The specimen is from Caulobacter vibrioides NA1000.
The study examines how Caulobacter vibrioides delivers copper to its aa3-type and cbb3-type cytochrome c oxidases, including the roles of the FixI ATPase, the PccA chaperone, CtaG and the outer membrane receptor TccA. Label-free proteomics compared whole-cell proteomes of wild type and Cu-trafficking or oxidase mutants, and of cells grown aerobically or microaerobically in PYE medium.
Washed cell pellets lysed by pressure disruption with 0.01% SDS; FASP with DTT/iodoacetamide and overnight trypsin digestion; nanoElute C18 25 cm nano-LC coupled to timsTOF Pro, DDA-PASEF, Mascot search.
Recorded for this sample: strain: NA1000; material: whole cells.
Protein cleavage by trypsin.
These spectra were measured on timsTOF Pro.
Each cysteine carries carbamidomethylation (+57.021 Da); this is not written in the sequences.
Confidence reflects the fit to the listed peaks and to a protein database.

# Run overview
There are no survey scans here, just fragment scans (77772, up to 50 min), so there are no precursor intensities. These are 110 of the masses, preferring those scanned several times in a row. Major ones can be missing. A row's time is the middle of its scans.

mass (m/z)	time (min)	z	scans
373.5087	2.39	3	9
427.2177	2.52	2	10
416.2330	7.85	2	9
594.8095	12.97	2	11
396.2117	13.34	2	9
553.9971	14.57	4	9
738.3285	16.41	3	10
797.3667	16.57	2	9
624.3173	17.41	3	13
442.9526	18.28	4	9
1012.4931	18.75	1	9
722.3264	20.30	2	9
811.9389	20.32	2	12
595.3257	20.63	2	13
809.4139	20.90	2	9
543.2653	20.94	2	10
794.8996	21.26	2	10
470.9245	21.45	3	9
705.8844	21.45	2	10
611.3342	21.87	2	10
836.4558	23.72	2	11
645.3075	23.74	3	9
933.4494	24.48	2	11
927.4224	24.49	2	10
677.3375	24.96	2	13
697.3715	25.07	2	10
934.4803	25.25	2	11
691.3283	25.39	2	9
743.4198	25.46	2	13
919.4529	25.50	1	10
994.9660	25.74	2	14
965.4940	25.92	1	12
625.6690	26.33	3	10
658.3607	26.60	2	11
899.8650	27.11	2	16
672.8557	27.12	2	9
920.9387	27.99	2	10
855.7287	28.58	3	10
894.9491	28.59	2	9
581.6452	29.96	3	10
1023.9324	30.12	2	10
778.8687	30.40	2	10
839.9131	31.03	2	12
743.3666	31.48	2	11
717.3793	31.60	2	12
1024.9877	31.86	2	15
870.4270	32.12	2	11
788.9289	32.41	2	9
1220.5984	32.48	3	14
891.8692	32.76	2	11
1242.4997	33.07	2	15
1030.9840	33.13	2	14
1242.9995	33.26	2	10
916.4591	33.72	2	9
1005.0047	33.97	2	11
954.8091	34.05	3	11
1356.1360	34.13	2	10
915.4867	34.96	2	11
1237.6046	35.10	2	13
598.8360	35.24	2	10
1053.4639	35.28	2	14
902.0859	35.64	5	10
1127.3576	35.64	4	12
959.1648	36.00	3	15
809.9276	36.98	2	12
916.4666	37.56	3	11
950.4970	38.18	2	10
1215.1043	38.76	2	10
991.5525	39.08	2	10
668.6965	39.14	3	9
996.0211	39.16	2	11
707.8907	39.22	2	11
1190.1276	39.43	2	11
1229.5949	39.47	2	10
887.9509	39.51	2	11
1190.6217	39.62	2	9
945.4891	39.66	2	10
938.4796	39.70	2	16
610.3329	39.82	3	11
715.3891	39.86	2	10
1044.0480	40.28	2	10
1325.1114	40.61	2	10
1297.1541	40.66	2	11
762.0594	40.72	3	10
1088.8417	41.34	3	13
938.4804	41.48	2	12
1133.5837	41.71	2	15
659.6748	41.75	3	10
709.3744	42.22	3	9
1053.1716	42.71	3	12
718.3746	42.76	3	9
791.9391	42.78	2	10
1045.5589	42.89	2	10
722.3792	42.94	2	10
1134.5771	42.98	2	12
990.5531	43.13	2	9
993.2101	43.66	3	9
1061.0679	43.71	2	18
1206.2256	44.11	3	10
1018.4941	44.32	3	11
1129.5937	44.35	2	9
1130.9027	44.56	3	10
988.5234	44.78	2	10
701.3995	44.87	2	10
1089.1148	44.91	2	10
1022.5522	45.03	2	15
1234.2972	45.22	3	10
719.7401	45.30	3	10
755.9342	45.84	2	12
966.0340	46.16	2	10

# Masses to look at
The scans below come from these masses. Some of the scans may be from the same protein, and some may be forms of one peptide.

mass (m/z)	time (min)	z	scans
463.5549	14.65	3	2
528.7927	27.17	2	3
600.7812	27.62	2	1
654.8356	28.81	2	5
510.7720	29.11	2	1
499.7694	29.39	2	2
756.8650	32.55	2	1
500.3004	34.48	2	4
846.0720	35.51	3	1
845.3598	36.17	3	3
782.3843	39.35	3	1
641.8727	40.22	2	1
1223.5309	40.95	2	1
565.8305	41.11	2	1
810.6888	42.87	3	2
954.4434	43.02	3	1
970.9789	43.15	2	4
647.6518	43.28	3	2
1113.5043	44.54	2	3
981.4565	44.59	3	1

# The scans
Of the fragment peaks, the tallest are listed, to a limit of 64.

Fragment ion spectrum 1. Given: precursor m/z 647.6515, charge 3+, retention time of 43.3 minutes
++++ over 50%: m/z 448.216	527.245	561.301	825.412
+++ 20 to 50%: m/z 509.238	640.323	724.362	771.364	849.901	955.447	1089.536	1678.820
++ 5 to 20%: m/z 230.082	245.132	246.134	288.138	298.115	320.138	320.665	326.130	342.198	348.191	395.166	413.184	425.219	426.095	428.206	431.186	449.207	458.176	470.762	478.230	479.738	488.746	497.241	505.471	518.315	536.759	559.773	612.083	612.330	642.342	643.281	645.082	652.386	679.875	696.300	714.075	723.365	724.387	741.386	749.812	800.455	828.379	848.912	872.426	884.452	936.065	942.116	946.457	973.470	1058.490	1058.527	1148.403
Ions assigned:
  448.216 y4
  561.301 y5 +L
  724.362 y6 +Y
  825.412 y7 +T
  642.342 y11^2
  848.912 y16^2
  245.132 b2 +LM
  771.364 b8
  884.452 b9 +I
  431.186 y4-NH3
  1678.820 y16-H2O
  527.245 internal-PN(deam)GGSL
Best candidate: LMPN(deam)GGSLITMTYLGSER, 0.45; alternatively IMPN(deam)GGSLITMTYLGSER, 0.45

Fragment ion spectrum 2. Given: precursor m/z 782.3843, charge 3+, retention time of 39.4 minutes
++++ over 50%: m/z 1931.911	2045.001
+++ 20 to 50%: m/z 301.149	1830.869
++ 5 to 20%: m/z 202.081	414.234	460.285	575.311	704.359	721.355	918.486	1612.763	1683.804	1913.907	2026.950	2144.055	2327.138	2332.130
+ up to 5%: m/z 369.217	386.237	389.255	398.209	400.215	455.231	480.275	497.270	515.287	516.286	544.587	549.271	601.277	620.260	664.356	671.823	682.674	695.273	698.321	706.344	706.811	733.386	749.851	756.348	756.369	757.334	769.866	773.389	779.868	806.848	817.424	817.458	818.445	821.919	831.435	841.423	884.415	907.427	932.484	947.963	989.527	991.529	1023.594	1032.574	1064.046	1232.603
Ions assigned:
  389.255 y3 +LTR
  460.285 y4 +A
  575.311 y5 +D
  704.359 y6 +E
  918.486 y8 +TL
  989.527 y9 +A
  1232.603 y12 +GAD
  1612.763 y16
  1683.804 y17 +A
  1830.869 y18 +F
  1931.911 y19 +T
  2045.001 y20 +L
  2144.055 y21 +V
  202.081 b2 +SN
  301.149 b3 +V
  414.234 b4 +L
  515.287 b5 +T
  733.386 b7 +FA
  400.215 y7-H2O^2
  769.866 y15-NH3^2
  907.427 y18-NH3^2
  1913.907 y19-H2O
  2026.950 y20-H2O
  497.270 b5-H2O
  773.389 b8-NH3
  756.348 b16-NH3^2
  386.237 a4
Best candidate: SNVLTFAGDHAGADATLEDALTR, 0.99

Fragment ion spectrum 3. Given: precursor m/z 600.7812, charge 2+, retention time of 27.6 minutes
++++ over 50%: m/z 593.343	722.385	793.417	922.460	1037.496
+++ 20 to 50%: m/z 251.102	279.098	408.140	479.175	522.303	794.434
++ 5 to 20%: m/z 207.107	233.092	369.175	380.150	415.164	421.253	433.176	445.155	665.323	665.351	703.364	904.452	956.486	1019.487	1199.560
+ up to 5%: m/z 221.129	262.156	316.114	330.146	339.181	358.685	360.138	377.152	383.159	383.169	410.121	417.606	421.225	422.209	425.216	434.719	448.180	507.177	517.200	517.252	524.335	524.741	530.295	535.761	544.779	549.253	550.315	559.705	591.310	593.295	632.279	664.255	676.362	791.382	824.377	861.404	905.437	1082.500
Ions assigned:
  421.253 y3 +FVR
  522.303 y4 +T
  593.343 y5 +A
  722.385 y6 +E
  793.417 y7 +A
  922.460 y8 +E
  1037.496 y9 +D
  279.098 b2 +YD
  408.140 b3 +E
  479.175 b4 +A
  904.452 y8-H2O
  905.437 y8-NH3
  1019.487 y9-H2O
  251.102 a2
  380.150 a3
  316.114 internal-DEA
  445.155 internal-DEAE
Best candidate: YDEAEATFVR, 0.99

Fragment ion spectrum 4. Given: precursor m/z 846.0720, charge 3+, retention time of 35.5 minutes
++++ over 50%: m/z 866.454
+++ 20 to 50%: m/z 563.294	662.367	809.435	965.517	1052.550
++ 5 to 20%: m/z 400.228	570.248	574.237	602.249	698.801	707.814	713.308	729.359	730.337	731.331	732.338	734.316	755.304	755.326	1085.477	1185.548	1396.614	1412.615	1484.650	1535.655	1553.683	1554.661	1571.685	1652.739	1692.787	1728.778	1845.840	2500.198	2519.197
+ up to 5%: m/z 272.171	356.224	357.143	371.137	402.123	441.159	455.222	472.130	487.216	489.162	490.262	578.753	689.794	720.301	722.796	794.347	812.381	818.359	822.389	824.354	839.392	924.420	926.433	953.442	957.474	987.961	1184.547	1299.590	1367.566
Ions assigned: none
Best candidate: no peptide assigned

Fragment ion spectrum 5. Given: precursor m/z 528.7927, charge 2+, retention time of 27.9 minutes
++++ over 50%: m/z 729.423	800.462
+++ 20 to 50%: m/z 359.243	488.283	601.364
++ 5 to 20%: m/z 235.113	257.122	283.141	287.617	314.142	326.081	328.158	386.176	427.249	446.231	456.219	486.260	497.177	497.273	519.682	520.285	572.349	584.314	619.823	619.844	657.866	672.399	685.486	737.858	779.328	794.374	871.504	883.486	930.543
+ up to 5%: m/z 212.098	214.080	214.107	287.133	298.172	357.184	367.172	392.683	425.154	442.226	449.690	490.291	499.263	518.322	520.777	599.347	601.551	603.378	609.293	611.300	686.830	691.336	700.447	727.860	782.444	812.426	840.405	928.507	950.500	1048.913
Ions assigned:
  359.243 y3 +IAR
  488.283 y4 +E
  601.364 y5 +L
  672.399 y6 +A
  729.423 y7 +G
  800.462 y8 +A
  871.504 y9 +A
  928.507 y10 +G
  257.122 b4
  328.158 b5 +A
  456.219 b7 +GA
  782.444 y8-H2O
  427.249 y9-H2O^2
  367.172 b6-H2O
  520.285 parent-NH3^2
Best candidate: AGGAAGALEIAR, 0.99

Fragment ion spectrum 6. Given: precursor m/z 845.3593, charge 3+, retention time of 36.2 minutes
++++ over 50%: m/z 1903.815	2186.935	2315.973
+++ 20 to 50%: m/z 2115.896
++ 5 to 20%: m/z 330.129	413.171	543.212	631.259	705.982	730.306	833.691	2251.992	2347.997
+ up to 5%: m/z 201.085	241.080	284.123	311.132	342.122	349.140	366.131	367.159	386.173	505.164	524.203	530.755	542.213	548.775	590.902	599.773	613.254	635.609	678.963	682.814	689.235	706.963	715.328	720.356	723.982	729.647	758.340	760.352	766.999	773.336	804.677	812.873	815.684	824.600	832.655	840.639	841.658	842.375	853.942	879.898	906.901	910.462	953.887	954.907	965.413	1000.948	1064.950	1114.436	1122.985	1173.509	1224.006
Ions assigned:
  631.259 y6
  1122.985 y21^2
  1173.509 y22^2 +T
  1224.006 y23^2 +T
  910.462 b9
  548.775 b11^2 +DA
  1903.815 b18
  1000.948 b19^2 +P
  2115.896 b20 +D
  2186.935 b21 +A
  2315.973 b22 +E
  201.085 y2-H2O
  330.129 y3-H2O
  613.254 y6-H2O
  2251.992 b22-CH4SO
  284.123 internal-PDA
  413.171 internal-PDAE
  542.213 internal-PDAEE
Best candidate: STTGEVVHVDAGFHM(ox)MGMPDAEEA, 0.40; alternatively STTGEVVHVDAGFHMM(ox)GMPDAEEA, 0.40; alternatively STTGEVVHVDAGFHMMGM(ox)PDAEEA, 0.05

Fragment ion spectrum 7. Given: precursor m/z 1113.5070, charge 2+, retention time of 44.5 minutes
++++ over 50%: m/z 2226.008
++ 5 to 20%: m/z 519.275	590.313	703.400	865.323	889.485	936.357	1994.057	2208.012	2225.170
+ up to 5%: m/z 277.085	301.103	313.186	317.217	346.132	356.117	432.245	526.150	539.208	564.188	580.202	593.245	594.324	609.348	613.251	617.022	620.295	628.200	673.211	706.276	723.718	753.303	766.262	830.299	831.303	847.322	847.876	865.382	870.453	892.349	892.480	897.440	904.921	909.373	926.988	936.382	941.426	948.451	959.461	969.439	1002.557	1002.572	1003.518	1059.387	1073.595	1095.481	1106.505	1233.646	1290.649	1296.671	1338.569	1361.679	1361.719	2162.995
Ions assigned:
  317.217 y3 +LGK
  432.245 y4 +D
  519.275 y5 +S
  590.313 y6 +A
  703.400 y7 +L
  889.485 y8 +W
  1002.557 y9 +L
  1073.595 y10 +A
  1233.646 y11 +C
  1290.649 y12 +G
  1361.679 y13 +A
  897.440 y17^2
  580.202 b5
  766.262 b7 +EG
  865.323 b8 +V
  936.357 b9 +A
  847.322 b8-H2O
  2226.008 parent
Best candidate: EDTSM(ox)EGVAGCALWLASDLGK, 0.99

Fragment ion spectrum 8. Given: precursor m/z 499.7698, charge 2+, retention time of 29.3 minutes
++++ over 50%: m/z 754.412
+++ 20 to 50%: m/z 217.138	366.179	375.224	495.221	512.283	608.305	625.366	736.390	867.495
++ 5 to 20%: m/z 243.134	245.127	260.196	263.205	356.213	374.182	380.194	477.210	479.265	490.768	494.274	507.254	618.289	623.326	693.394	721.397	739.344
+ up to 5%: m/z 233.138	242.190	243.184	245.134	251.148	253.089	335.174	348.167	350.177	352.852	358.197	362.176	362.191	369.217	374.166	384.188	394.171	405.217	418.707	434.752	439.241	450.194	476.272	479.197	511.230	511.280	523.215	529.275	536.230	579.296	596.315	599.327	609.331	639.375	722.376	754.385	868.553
Ions assigned:
  260.196 y2 +LK
  375.224 y3 +D
  512.283 y4 +H
  625.366 y5 +L
  754.412 y6 +E
  867.495 y7 +L
  245.134 b2 +ML
  739.344 b6
  358.197 y3-NH3
  494.274 y4-H2O
  217.138 a2
  490.768 parent-H2O^2
  243.134 internal-LE
  251.148 internal-LH
  366.179 internal-LHD
  380.194 internal-ELH
  479.265 internal-LHDL
  495.221 internal-ELHD
Best candidate: MLELHDLK, 0.99

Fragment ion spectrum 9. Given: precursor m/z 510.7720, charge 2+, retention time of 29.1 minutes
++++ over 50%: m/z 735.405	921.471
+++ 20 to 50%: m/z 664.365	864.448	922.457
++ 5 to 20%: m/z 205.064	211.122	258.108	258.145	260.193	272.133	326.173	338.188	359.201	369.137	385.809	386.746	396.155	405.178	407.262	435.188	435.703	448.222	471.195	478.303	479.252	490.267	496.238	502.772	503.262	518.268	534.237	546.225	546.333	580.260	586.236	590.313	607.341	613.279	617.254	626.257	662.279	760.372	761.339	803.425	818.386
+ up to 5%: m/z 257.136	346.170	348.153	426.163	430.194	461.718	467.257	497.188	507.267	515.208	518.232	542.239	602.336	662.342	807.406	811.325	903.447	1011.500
Ions assigned:
  260.193 y2 +LK
  407.262 y3 +F
  478.303 y4 +A
  607.341 y5 +E
  664.365 y6 +G
  735.405 y7 +A
  864.448 y8 +E
  921.471 y9 +G
  761.339 b8
  590.313 y5-NH3
  359.201 y7-H2O^2
  903.447 y9-H2O
  258.145 a3
  258.108 internal-GEA
  348.153 internal-EAF
  405.178 internal-GEAF
Best candidate: VGEAGEAFLK, 0.99

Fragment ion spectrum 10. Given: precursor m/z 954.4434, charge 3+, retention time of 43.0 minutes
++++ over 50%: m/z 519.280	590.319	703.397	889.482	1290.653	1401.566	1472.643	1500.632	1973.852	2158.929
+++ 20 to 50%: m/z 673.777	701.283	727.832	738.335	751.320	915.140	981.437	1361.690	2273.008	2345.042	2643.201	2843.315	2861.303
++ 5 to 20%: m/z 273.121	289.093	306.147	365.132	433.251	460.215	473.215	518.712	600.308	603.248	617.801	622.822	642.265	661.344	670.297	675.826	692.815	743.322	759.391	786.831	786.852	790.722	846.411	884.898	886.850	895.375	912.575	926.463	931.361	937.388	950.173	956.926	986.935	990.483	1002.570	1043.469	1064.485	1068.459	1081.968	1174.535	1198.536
Against scan 7, this peptide measures about 635.31 Da heavier. The peaks in common include scan 7's y5, y6, y7, y8, y9, y12 and y13. Moved by the same mass: scan 7's b7 to 1401.566 (b13 here), b8 to 1500.632 (b14 here).
Ions assigned:
  519.280 y5
  590.319 y6 +A
  703.397 y7 +L
  889.482 y8 +W
  1002.570 y9 +L
  1290.653 y12 +GCA
  1361.690 y13 +A
  759.391 y15^2 +GV
  2643.201 y25
  306.147 b3 +AFS
  981.437 b9
  1068.459 b10 +S
  1401.566 b13 +M(ox)EG
  701.283 b13^2
  1500.632 b14 +V
  986.935 b19^2
  2158.929 b20 +W
  1472.643 a14
  2861.303 parent
Best candidate: AFSAMKEDTSM(ox)EGVAGCALWLASDLGK, 0.98

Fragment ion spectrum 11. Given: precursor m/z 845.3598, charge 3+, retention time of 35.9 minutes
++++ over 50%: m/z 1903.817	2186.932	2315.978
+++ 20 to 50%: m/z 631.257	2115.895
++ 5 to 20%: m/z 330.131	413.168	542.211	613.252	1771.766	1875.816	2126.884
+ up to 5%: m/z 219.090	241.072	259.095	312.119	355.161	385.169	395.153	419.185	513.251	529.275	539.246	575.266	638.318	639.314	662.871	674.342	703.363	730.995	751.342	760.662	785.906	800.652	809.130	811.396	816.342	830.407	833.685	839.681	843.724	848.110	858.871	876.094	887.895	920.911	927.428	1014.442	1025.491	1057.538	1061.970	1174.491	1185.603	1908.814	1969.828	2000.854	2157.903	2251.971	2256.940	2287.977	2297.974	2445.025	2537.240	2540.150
Ions assigned:
  419.185 y4
  631.257 y6 +PD
  575.266 b6
  674.342 b7 +V
  811.396 b8 +H
  1025.491 b10 +VD
  513.251 b10^2
  1903.817 b18
  2000.854 b19 +P
  2115.895 b20 +D
  2186.932 b21 +A
  2315.978 b22 +E
  2445.025 b23 +E
  330.131 y3-H2O
  613.252 y6-H2O
  2251.971 b22-CH4SO
  2297.974 b22-H2O
  1875.816 a18
  2287.977 a22
  839.681 parent-NH3^3
  259.095 internal-EE
  413.168 internal-PDAE
  542.211 internal-PDAEE
Best candidate: STTGEVVHVDAGFHM(ox)MGMPDAEEA, 0.40; alternatively STTGEVVHVDAGFHMM(ox)GMPDAEEA, 0.40; alternatively STTGEVVHVDAGFHMMGM(ox)PDAEEA, 0.05

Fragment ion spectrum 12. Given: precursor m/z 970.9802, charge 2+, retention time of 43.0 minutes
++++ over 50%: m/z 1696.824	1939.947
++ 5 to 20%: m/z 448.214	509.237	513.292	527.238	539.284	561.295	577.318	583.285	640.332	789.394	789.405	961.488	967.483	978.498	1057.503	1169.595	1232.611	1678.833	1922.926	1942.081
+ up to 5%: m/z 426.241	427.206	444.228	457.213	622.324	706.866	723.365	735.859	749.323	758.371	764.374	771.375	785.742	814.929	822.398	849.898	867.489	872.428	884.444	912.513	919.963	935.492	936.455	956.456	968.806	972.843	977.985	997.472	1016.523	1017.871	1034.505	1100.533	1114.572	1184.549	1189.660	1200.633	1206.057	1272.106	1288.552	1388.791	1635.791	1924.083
Ions assigned:
  448.214 y4
  561.295 y5 +L
  956.456 y8 +MTY
  1057.503 y9 +T
  1696.824 y16
  457.213 b4
  771.375 b8
  884.444 b9 +I
  1678.833 y16-H2O
  967.483 b10-H2O
Best candidate: LMPN(deam)GGSLITMTYLGSER, 0.40; alternatively IMPN(deam)GGSLITMTYLGSER, 0.40

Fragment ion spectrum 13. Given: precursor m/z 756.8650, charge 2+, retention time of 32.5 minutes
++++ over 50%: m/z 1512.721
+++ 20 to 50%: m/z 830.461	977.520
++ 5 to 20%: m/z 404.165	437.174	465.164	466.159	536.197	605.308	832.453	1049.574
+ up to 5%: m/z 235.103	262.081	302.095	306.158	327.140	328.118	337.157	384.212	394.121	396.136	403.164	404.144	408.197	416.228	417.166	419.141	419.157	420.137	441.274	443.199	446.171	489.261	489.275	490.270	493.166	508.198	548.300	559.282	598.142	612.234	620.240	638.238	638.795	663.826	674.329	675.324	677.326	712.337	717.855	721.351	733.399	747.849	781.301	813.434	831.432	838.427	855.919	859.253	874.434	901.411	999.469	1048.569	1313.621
Ions assigned:
  306.158 y2 +MR
  605.308 y5 +GEL
  733.399 y6 +K
  830.461 y7 +P
  977.520 y8 +F
  489.261 y8^2
  1048.569 y9 +A
  663.826 y11^2 +DY
  721.351 y12^2 +D
  302.095 b3 +ADD
  465.164 b4 +Y
  536.197 b5 +A
  813.434 y7-NH3
  712.337 y12-H2O^2
  508.198 a5
  747.849 parent-H2O^2
  394.121 internal-DDY
Best candidate: ADDYAFPKGELMR, 0.99

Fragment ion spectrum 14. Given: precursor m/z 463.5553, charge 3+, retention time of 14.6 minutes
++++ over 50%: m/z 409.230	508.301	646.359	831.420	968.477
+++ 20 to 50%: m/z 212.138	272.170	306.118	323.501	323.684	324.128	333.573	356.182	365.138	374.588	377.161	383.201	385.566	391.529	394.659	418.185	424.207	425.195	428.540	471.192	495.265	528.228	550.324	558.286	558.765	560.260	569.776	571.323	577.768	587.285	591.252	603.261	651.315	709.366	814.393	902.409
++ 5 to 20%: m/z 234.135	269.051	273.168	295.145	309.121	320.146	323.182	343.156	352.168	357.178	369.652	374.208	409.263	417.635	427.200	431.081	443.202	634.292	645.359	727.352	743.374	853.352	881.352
Ions assigned:
  272.170 y2 +PR
  409.230 y3 +H
  508.301 y4 +V
  645.359 y5 +H
  323.182 y5^2
  831.420 y7 +AD
  968.477 y8 +H
  558.286 y9^2 +F
  391.529 y10^3 +G
  651.315 y11^2 +E
  881.352 b8
  814.393 y7-NH3
  853.352 a8
  324.128 internal-HAD
Best candidate: SEGFHADHVHPR, 0.99

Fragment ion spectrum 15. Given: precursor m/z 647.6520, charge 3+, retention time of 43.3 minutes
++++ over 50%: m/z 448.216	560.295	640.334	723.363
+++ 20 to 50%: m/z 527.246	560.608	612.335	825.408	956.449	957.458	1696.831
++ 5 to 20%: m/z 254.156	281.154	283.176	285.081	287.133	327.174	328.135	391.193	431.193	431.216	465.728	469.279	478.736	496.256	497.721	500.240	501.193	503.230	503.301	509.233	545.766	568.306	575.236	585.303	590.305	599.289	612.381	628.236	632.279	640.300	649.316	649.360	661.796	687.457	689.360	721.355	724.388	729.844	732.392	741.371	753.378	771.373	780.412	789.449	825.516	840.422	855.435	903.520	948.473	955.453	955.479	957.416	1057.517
Ions assigned:
  391.193 y3 +SER
  448.216 y4 +G
  281.154 y5^2 +L
  825.408 y7 +TY
  956.449 y8 +M
  478.736 y8^2
  1057.517 y9 +T
  1696.831 y16
  771.373 b8
  287.133 y2-NH3
  431.193 y4-NH3
  527.246 internal-PN(deam)GGSL
Best candidate: LMPN(deam)GGSLITMTYLGSER, 0.40; alternatively IMPN(deam)GGSLITMTYLGSER, 0.40

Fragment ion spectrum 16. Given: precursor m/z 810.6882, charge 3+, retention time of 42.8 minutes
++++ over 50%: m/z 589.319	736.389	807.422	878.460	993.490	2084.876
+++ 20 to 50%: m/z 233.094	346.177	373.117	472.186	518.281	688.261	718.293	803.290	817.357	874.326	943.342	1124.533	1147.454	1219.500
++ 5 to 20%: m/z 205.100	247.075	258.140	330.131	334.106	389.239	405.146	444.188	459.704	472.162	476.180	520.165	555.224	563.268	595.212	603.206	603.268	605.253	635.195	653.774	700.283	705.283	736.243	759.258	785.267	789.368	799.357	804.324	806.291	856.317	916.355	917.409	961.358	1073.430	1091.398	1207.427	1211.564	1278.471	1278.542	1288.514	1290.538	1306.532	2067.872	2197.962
Ions assigned:
  389.239 y3 +IEK
  518.281 y4 +E
  589.319 y5 +A
  736.389 y6 +F
  807.422 y7 +A
  878.460 y8 +A
  993.490 y9 +D
  1124.533 y10 +M
  1211.564 y11 +S
  2084.876 y19
  2197.962 y20 +I
  233.094 b2 +TM
  346.177 b3 +I
  603.268 b5 +PC
  718.293 b6 +D
  817.357 b7 +V
  1219.500 b11
  1306.532 b12 +S
  2067.872 y19-NH3
  700.283 b6-H2O
  799.357 b7-H2O
  1288.514 b12-H2O
  205.100 a2
  789.368 a7
  247.075 internal-MD
  334.106 internal-SMD
  373.117 internal-PCD
  405.146 internal-DASM
  472.186 internal-PCDV
  476.180 internal-CDVT
  688.261 internal-PCDVTD
Best candidate: TMIPCDVTDDASMDAAFAEIEK, 0.99

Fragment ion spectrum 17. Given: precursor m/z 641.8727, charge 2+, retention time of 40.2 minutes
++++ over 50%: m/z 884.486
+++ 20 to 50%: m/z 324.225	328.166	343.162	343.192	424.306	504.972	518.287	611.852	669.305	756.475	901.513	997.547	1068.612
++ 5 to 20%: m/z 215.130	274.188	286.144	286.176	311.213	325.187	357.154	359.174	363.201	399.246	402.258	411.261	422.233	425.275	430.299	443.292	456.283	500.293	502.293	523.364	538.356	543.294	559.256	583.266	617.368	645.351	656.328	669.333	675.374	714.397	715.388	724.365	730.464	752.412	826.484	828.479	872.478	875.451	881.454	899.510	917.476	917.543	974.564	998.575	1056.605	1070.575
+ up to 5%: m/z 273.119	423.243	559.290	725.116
Ions assigned:
  274.188 y2 +VR
  884.486 y8
  1068.612 y10 +AL
  286.176 b3 +TIA
  456.283 b5 +LG
Best candidate: TIALGLDVPEVR, 0.90

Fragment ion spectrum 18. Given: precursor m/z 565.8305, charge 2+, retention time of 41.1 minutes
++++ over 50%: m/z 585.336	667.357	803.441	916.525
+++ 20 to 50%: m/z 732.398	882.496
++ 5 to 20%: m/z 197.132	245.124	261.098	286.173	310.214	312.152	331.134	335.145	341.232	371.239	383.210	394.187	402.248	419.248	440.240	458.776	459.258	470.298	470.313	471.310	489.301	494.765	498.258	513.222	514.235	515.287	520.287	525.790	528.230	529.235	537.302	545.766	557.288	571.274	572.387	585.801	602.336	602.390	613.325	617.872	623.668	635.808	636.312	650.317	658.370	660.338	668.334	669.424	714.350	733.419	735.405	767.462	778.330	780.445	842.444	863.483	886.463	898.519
Ions assigned:
  371.239 y3 +VPR
  470.313 y4 +V
  585.336 y5 +D
  732.398 y6 +F
  803.441 y7 +A
  916.525 y8 +I
  898.519 y8-H2O
  197.132 b2-H2O
  310.214 b3-H2O
  286.173 internal-TIA
Best candidate: LTIAFDVVPR, 0.99

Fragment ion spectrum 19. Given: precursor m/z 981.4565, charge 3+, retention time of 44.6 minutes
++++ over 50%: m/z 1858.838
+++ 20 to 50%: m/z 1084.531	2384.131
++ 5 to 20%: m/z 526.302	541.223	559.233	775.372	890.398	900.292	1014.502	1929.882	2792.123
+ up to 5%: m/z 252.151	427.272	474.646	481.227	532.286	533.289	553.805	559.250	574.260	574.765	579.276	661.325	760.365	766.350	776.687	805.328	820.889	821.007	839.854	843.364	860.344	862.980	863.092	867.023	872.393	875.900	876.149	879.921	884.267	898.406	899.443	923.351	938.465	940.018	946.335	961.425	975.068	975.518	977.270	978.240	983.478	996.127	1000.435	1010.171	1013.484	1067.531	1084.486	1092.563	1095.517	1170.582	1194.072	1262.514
Ions assigned:
  532.286 y5
  661.325 y6 +E
  775.372 y8 +GG
  890.398 y9 +D
  961.425 y10 +A
  481.227 y10^2
  574.260 y11^2 +W
  1858.838 y18
  1929.882 y19 +A
  1095.517 y21^2 +FL
  2384.131 y23 +PP
  559.233 b6
  1013.484 b10
  1084.531 b11 +A
  872.393 y9-H2O
  541.223 b6-H2O
  526.302 internal-PPFLA
  574.765 y11^2+i
Best candidate: TEAEGAPPFLAPPPASFDWADGGEASAQR, 0.90

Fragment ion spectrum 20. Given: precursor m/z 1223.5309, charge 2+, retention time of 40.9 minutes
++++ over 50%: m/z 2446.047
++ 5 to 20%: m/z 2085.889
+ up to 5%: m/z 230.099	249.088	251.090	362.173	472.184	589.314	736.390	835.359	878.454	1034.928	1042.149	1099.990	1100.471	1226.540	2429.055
Relative to scan 16, the neutral mass is about 16.00 Da heavier. The peaks in common include scan 16's y5, y6 and y8. Shifted by that mass: that scan's b3 to 362.173.
Ions assigned:
  589.314 y5
  736.390 y6 +F
  878.454 y8 +AA
  249.088 b2 +TM(ox)
  362.173 b3 +I
Best candidate: TM(ox)IPCDVTDDASMDAAFAEIEK, 0.60

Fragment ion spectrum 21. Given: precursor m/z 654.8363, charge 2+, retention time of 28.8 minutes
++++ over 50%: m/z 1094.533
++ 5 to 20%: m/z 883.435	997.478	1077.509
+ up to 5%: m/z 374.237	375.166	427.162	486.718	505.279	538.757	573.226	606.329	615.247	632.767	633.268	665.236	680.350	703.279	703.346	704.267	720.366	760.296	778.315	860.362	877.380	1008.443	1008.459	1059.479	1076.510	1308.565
Ions assigned:
  374.237 y4
  505.279 y5 +M
  606.329 y6 +T
  720.366 y7 +N
  883.435 y8 +Y
  997.478 y9 +N
  1094.533 y10 +P
  703.346 b6
  1076.510 y10-H2O
  1077.509 y10-NH3
  538.757 y10-H2O^2
  375.166 internal-PNY
Best candidate: TIPNYNTMGVAK, 0.99

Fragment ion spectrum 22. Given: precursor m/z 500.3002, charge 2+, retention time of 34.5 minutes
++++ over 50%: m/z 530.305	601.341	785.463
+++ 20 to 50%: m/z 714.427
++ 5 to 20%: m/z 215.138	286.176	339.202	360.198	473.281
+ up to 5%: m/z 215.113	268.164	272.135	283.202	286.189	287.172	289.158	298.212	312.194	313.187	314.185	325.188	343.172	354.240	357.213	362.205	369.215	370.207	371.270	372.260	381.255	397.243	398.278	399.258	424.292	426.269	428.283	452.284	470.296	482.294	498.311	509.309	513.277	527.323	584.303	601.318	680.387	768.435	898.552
Ions assigned:
  289.158 y3 +GGR
  360.198 y4 +A
  473.281 y5 +I
  530.305 y6 +G
  601.341 y7 +A
  714.427 y8 +L
  785.463 y9 +A
  898.552 y10 +L
  215.138 b2 +TL
  286.176 b3 +A
  399.258 b4 +L
  470.296 b5 +A
  527.323 b6 +G
  215.113 y2-NH3
  272.135 y3-NH3
  343.172 y4-NH3
  513.277 y6-NH3
  768.435 y9-NH3
  268.164 b3-H2O
  452.284 b5-H2O
  509.309 b6-H2O
  298.212 internal-LAL
  313.187 internal-ALAG
Best candidate: TLALAGIAGGR, 0.99

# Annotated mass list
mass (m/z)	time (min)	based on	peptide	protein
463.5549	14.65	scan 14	SEGFHADHVHPR	Tetratricopeptide repeat-containing 2OG-Fe(II) oxygenase (A0A0H3CAZ9)
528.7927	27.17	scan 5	AGGAAGALEIAR	dgrA
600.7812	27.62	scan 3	YDEAEATFVR	Tetratricopeptide repeat-containing 2OG-Fe(II) oxygenase (A0A0H3CAZ9)
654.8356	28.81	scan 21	TIPNYNTMGVAK	fabI
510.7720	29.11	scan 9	VGEAGEAFLK	Proton/sodium-glutamate symport protein (A0A0H3C8S5)
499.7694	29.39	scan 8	MLELHDLK	Tetratricopeptide repeat-containing 2OG-Fe(II) oxygenase (A0A0H3CAZ9)
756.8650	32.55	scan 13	ADDYAFPKGELMR	fabI
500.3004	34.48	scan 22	TLALAGIAGGR	fabI
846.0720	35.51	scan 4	unknown	-
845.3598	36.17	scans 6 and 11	STTGEVVHVDAGFHM(ox)MGMPDAEEA (site uncertain)	fabI
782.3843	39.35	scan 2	SNVLTFAGDHAGADATLEDALTR	Tetratricopeptide repeat-containing 2OG-Fe(II) oxygenase (A0A0H3CAZ9)
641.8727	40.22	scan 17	TIALGLDVPEVR	Tetratricopeptide repeat-containing 2OG-Fe(II) oxygenase (A0A0H3CAZ9)
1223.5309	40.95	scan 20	TM(ox)IPCDVTDDASMDAAFAEIEK (uncertain)	fabI, if the peptide is right
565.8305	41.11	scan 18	LTIAFDVVPR	Tetratricopeptide repeat-containing 2OG-Fe(II) oxygenase (A0A0H3CAZ9)
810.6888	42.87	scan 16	TMIPCDVTDDASMDAAFAEIEK	fabI
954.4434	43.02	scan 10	AFSAMKEDTSM(ox)EGVAGCALWLASDLGK	fabI
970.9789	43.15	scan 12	LMPN(deam)GGSLITMTYLGSER (only a guess)	fabI, if the peptide is right
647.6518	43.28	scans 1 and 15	LMPN(deam)GGSLITMTYLGSER (I or L uncertain)	fabI
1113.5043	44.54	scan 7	EDTSM(ox)EGVAGCALWLASDLGK	fabI
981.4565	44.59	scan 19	TEAEGAPPFLAPPPASFDWADGGEASAQR	ntrY

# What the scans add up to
- Scans 1, 6, 7, 10, 11, 13, 15, 16, 21 and 22: 8 peptides of Enoyl-[acyl-carrier-protein] reductase [NADH] (fabI, A0A0H3CEH0). These scans cover residues 2-14, 68-89, 143-172, 203-213 and 221-271 of its 271 residues. Scans 12 and 20 may belong here too.
- Scans 2, 3, 8, 14, 17 and 18: 6 peptides of Tetratricopeptide repeat-containing 2OG-Fe(II) oxygenase (CCNA_02909, A0A0H3CAZ9). These scans cover residues 96-107, 120-129, 180-202, 328-335, 405-416 and 488-497 of its 497 residues.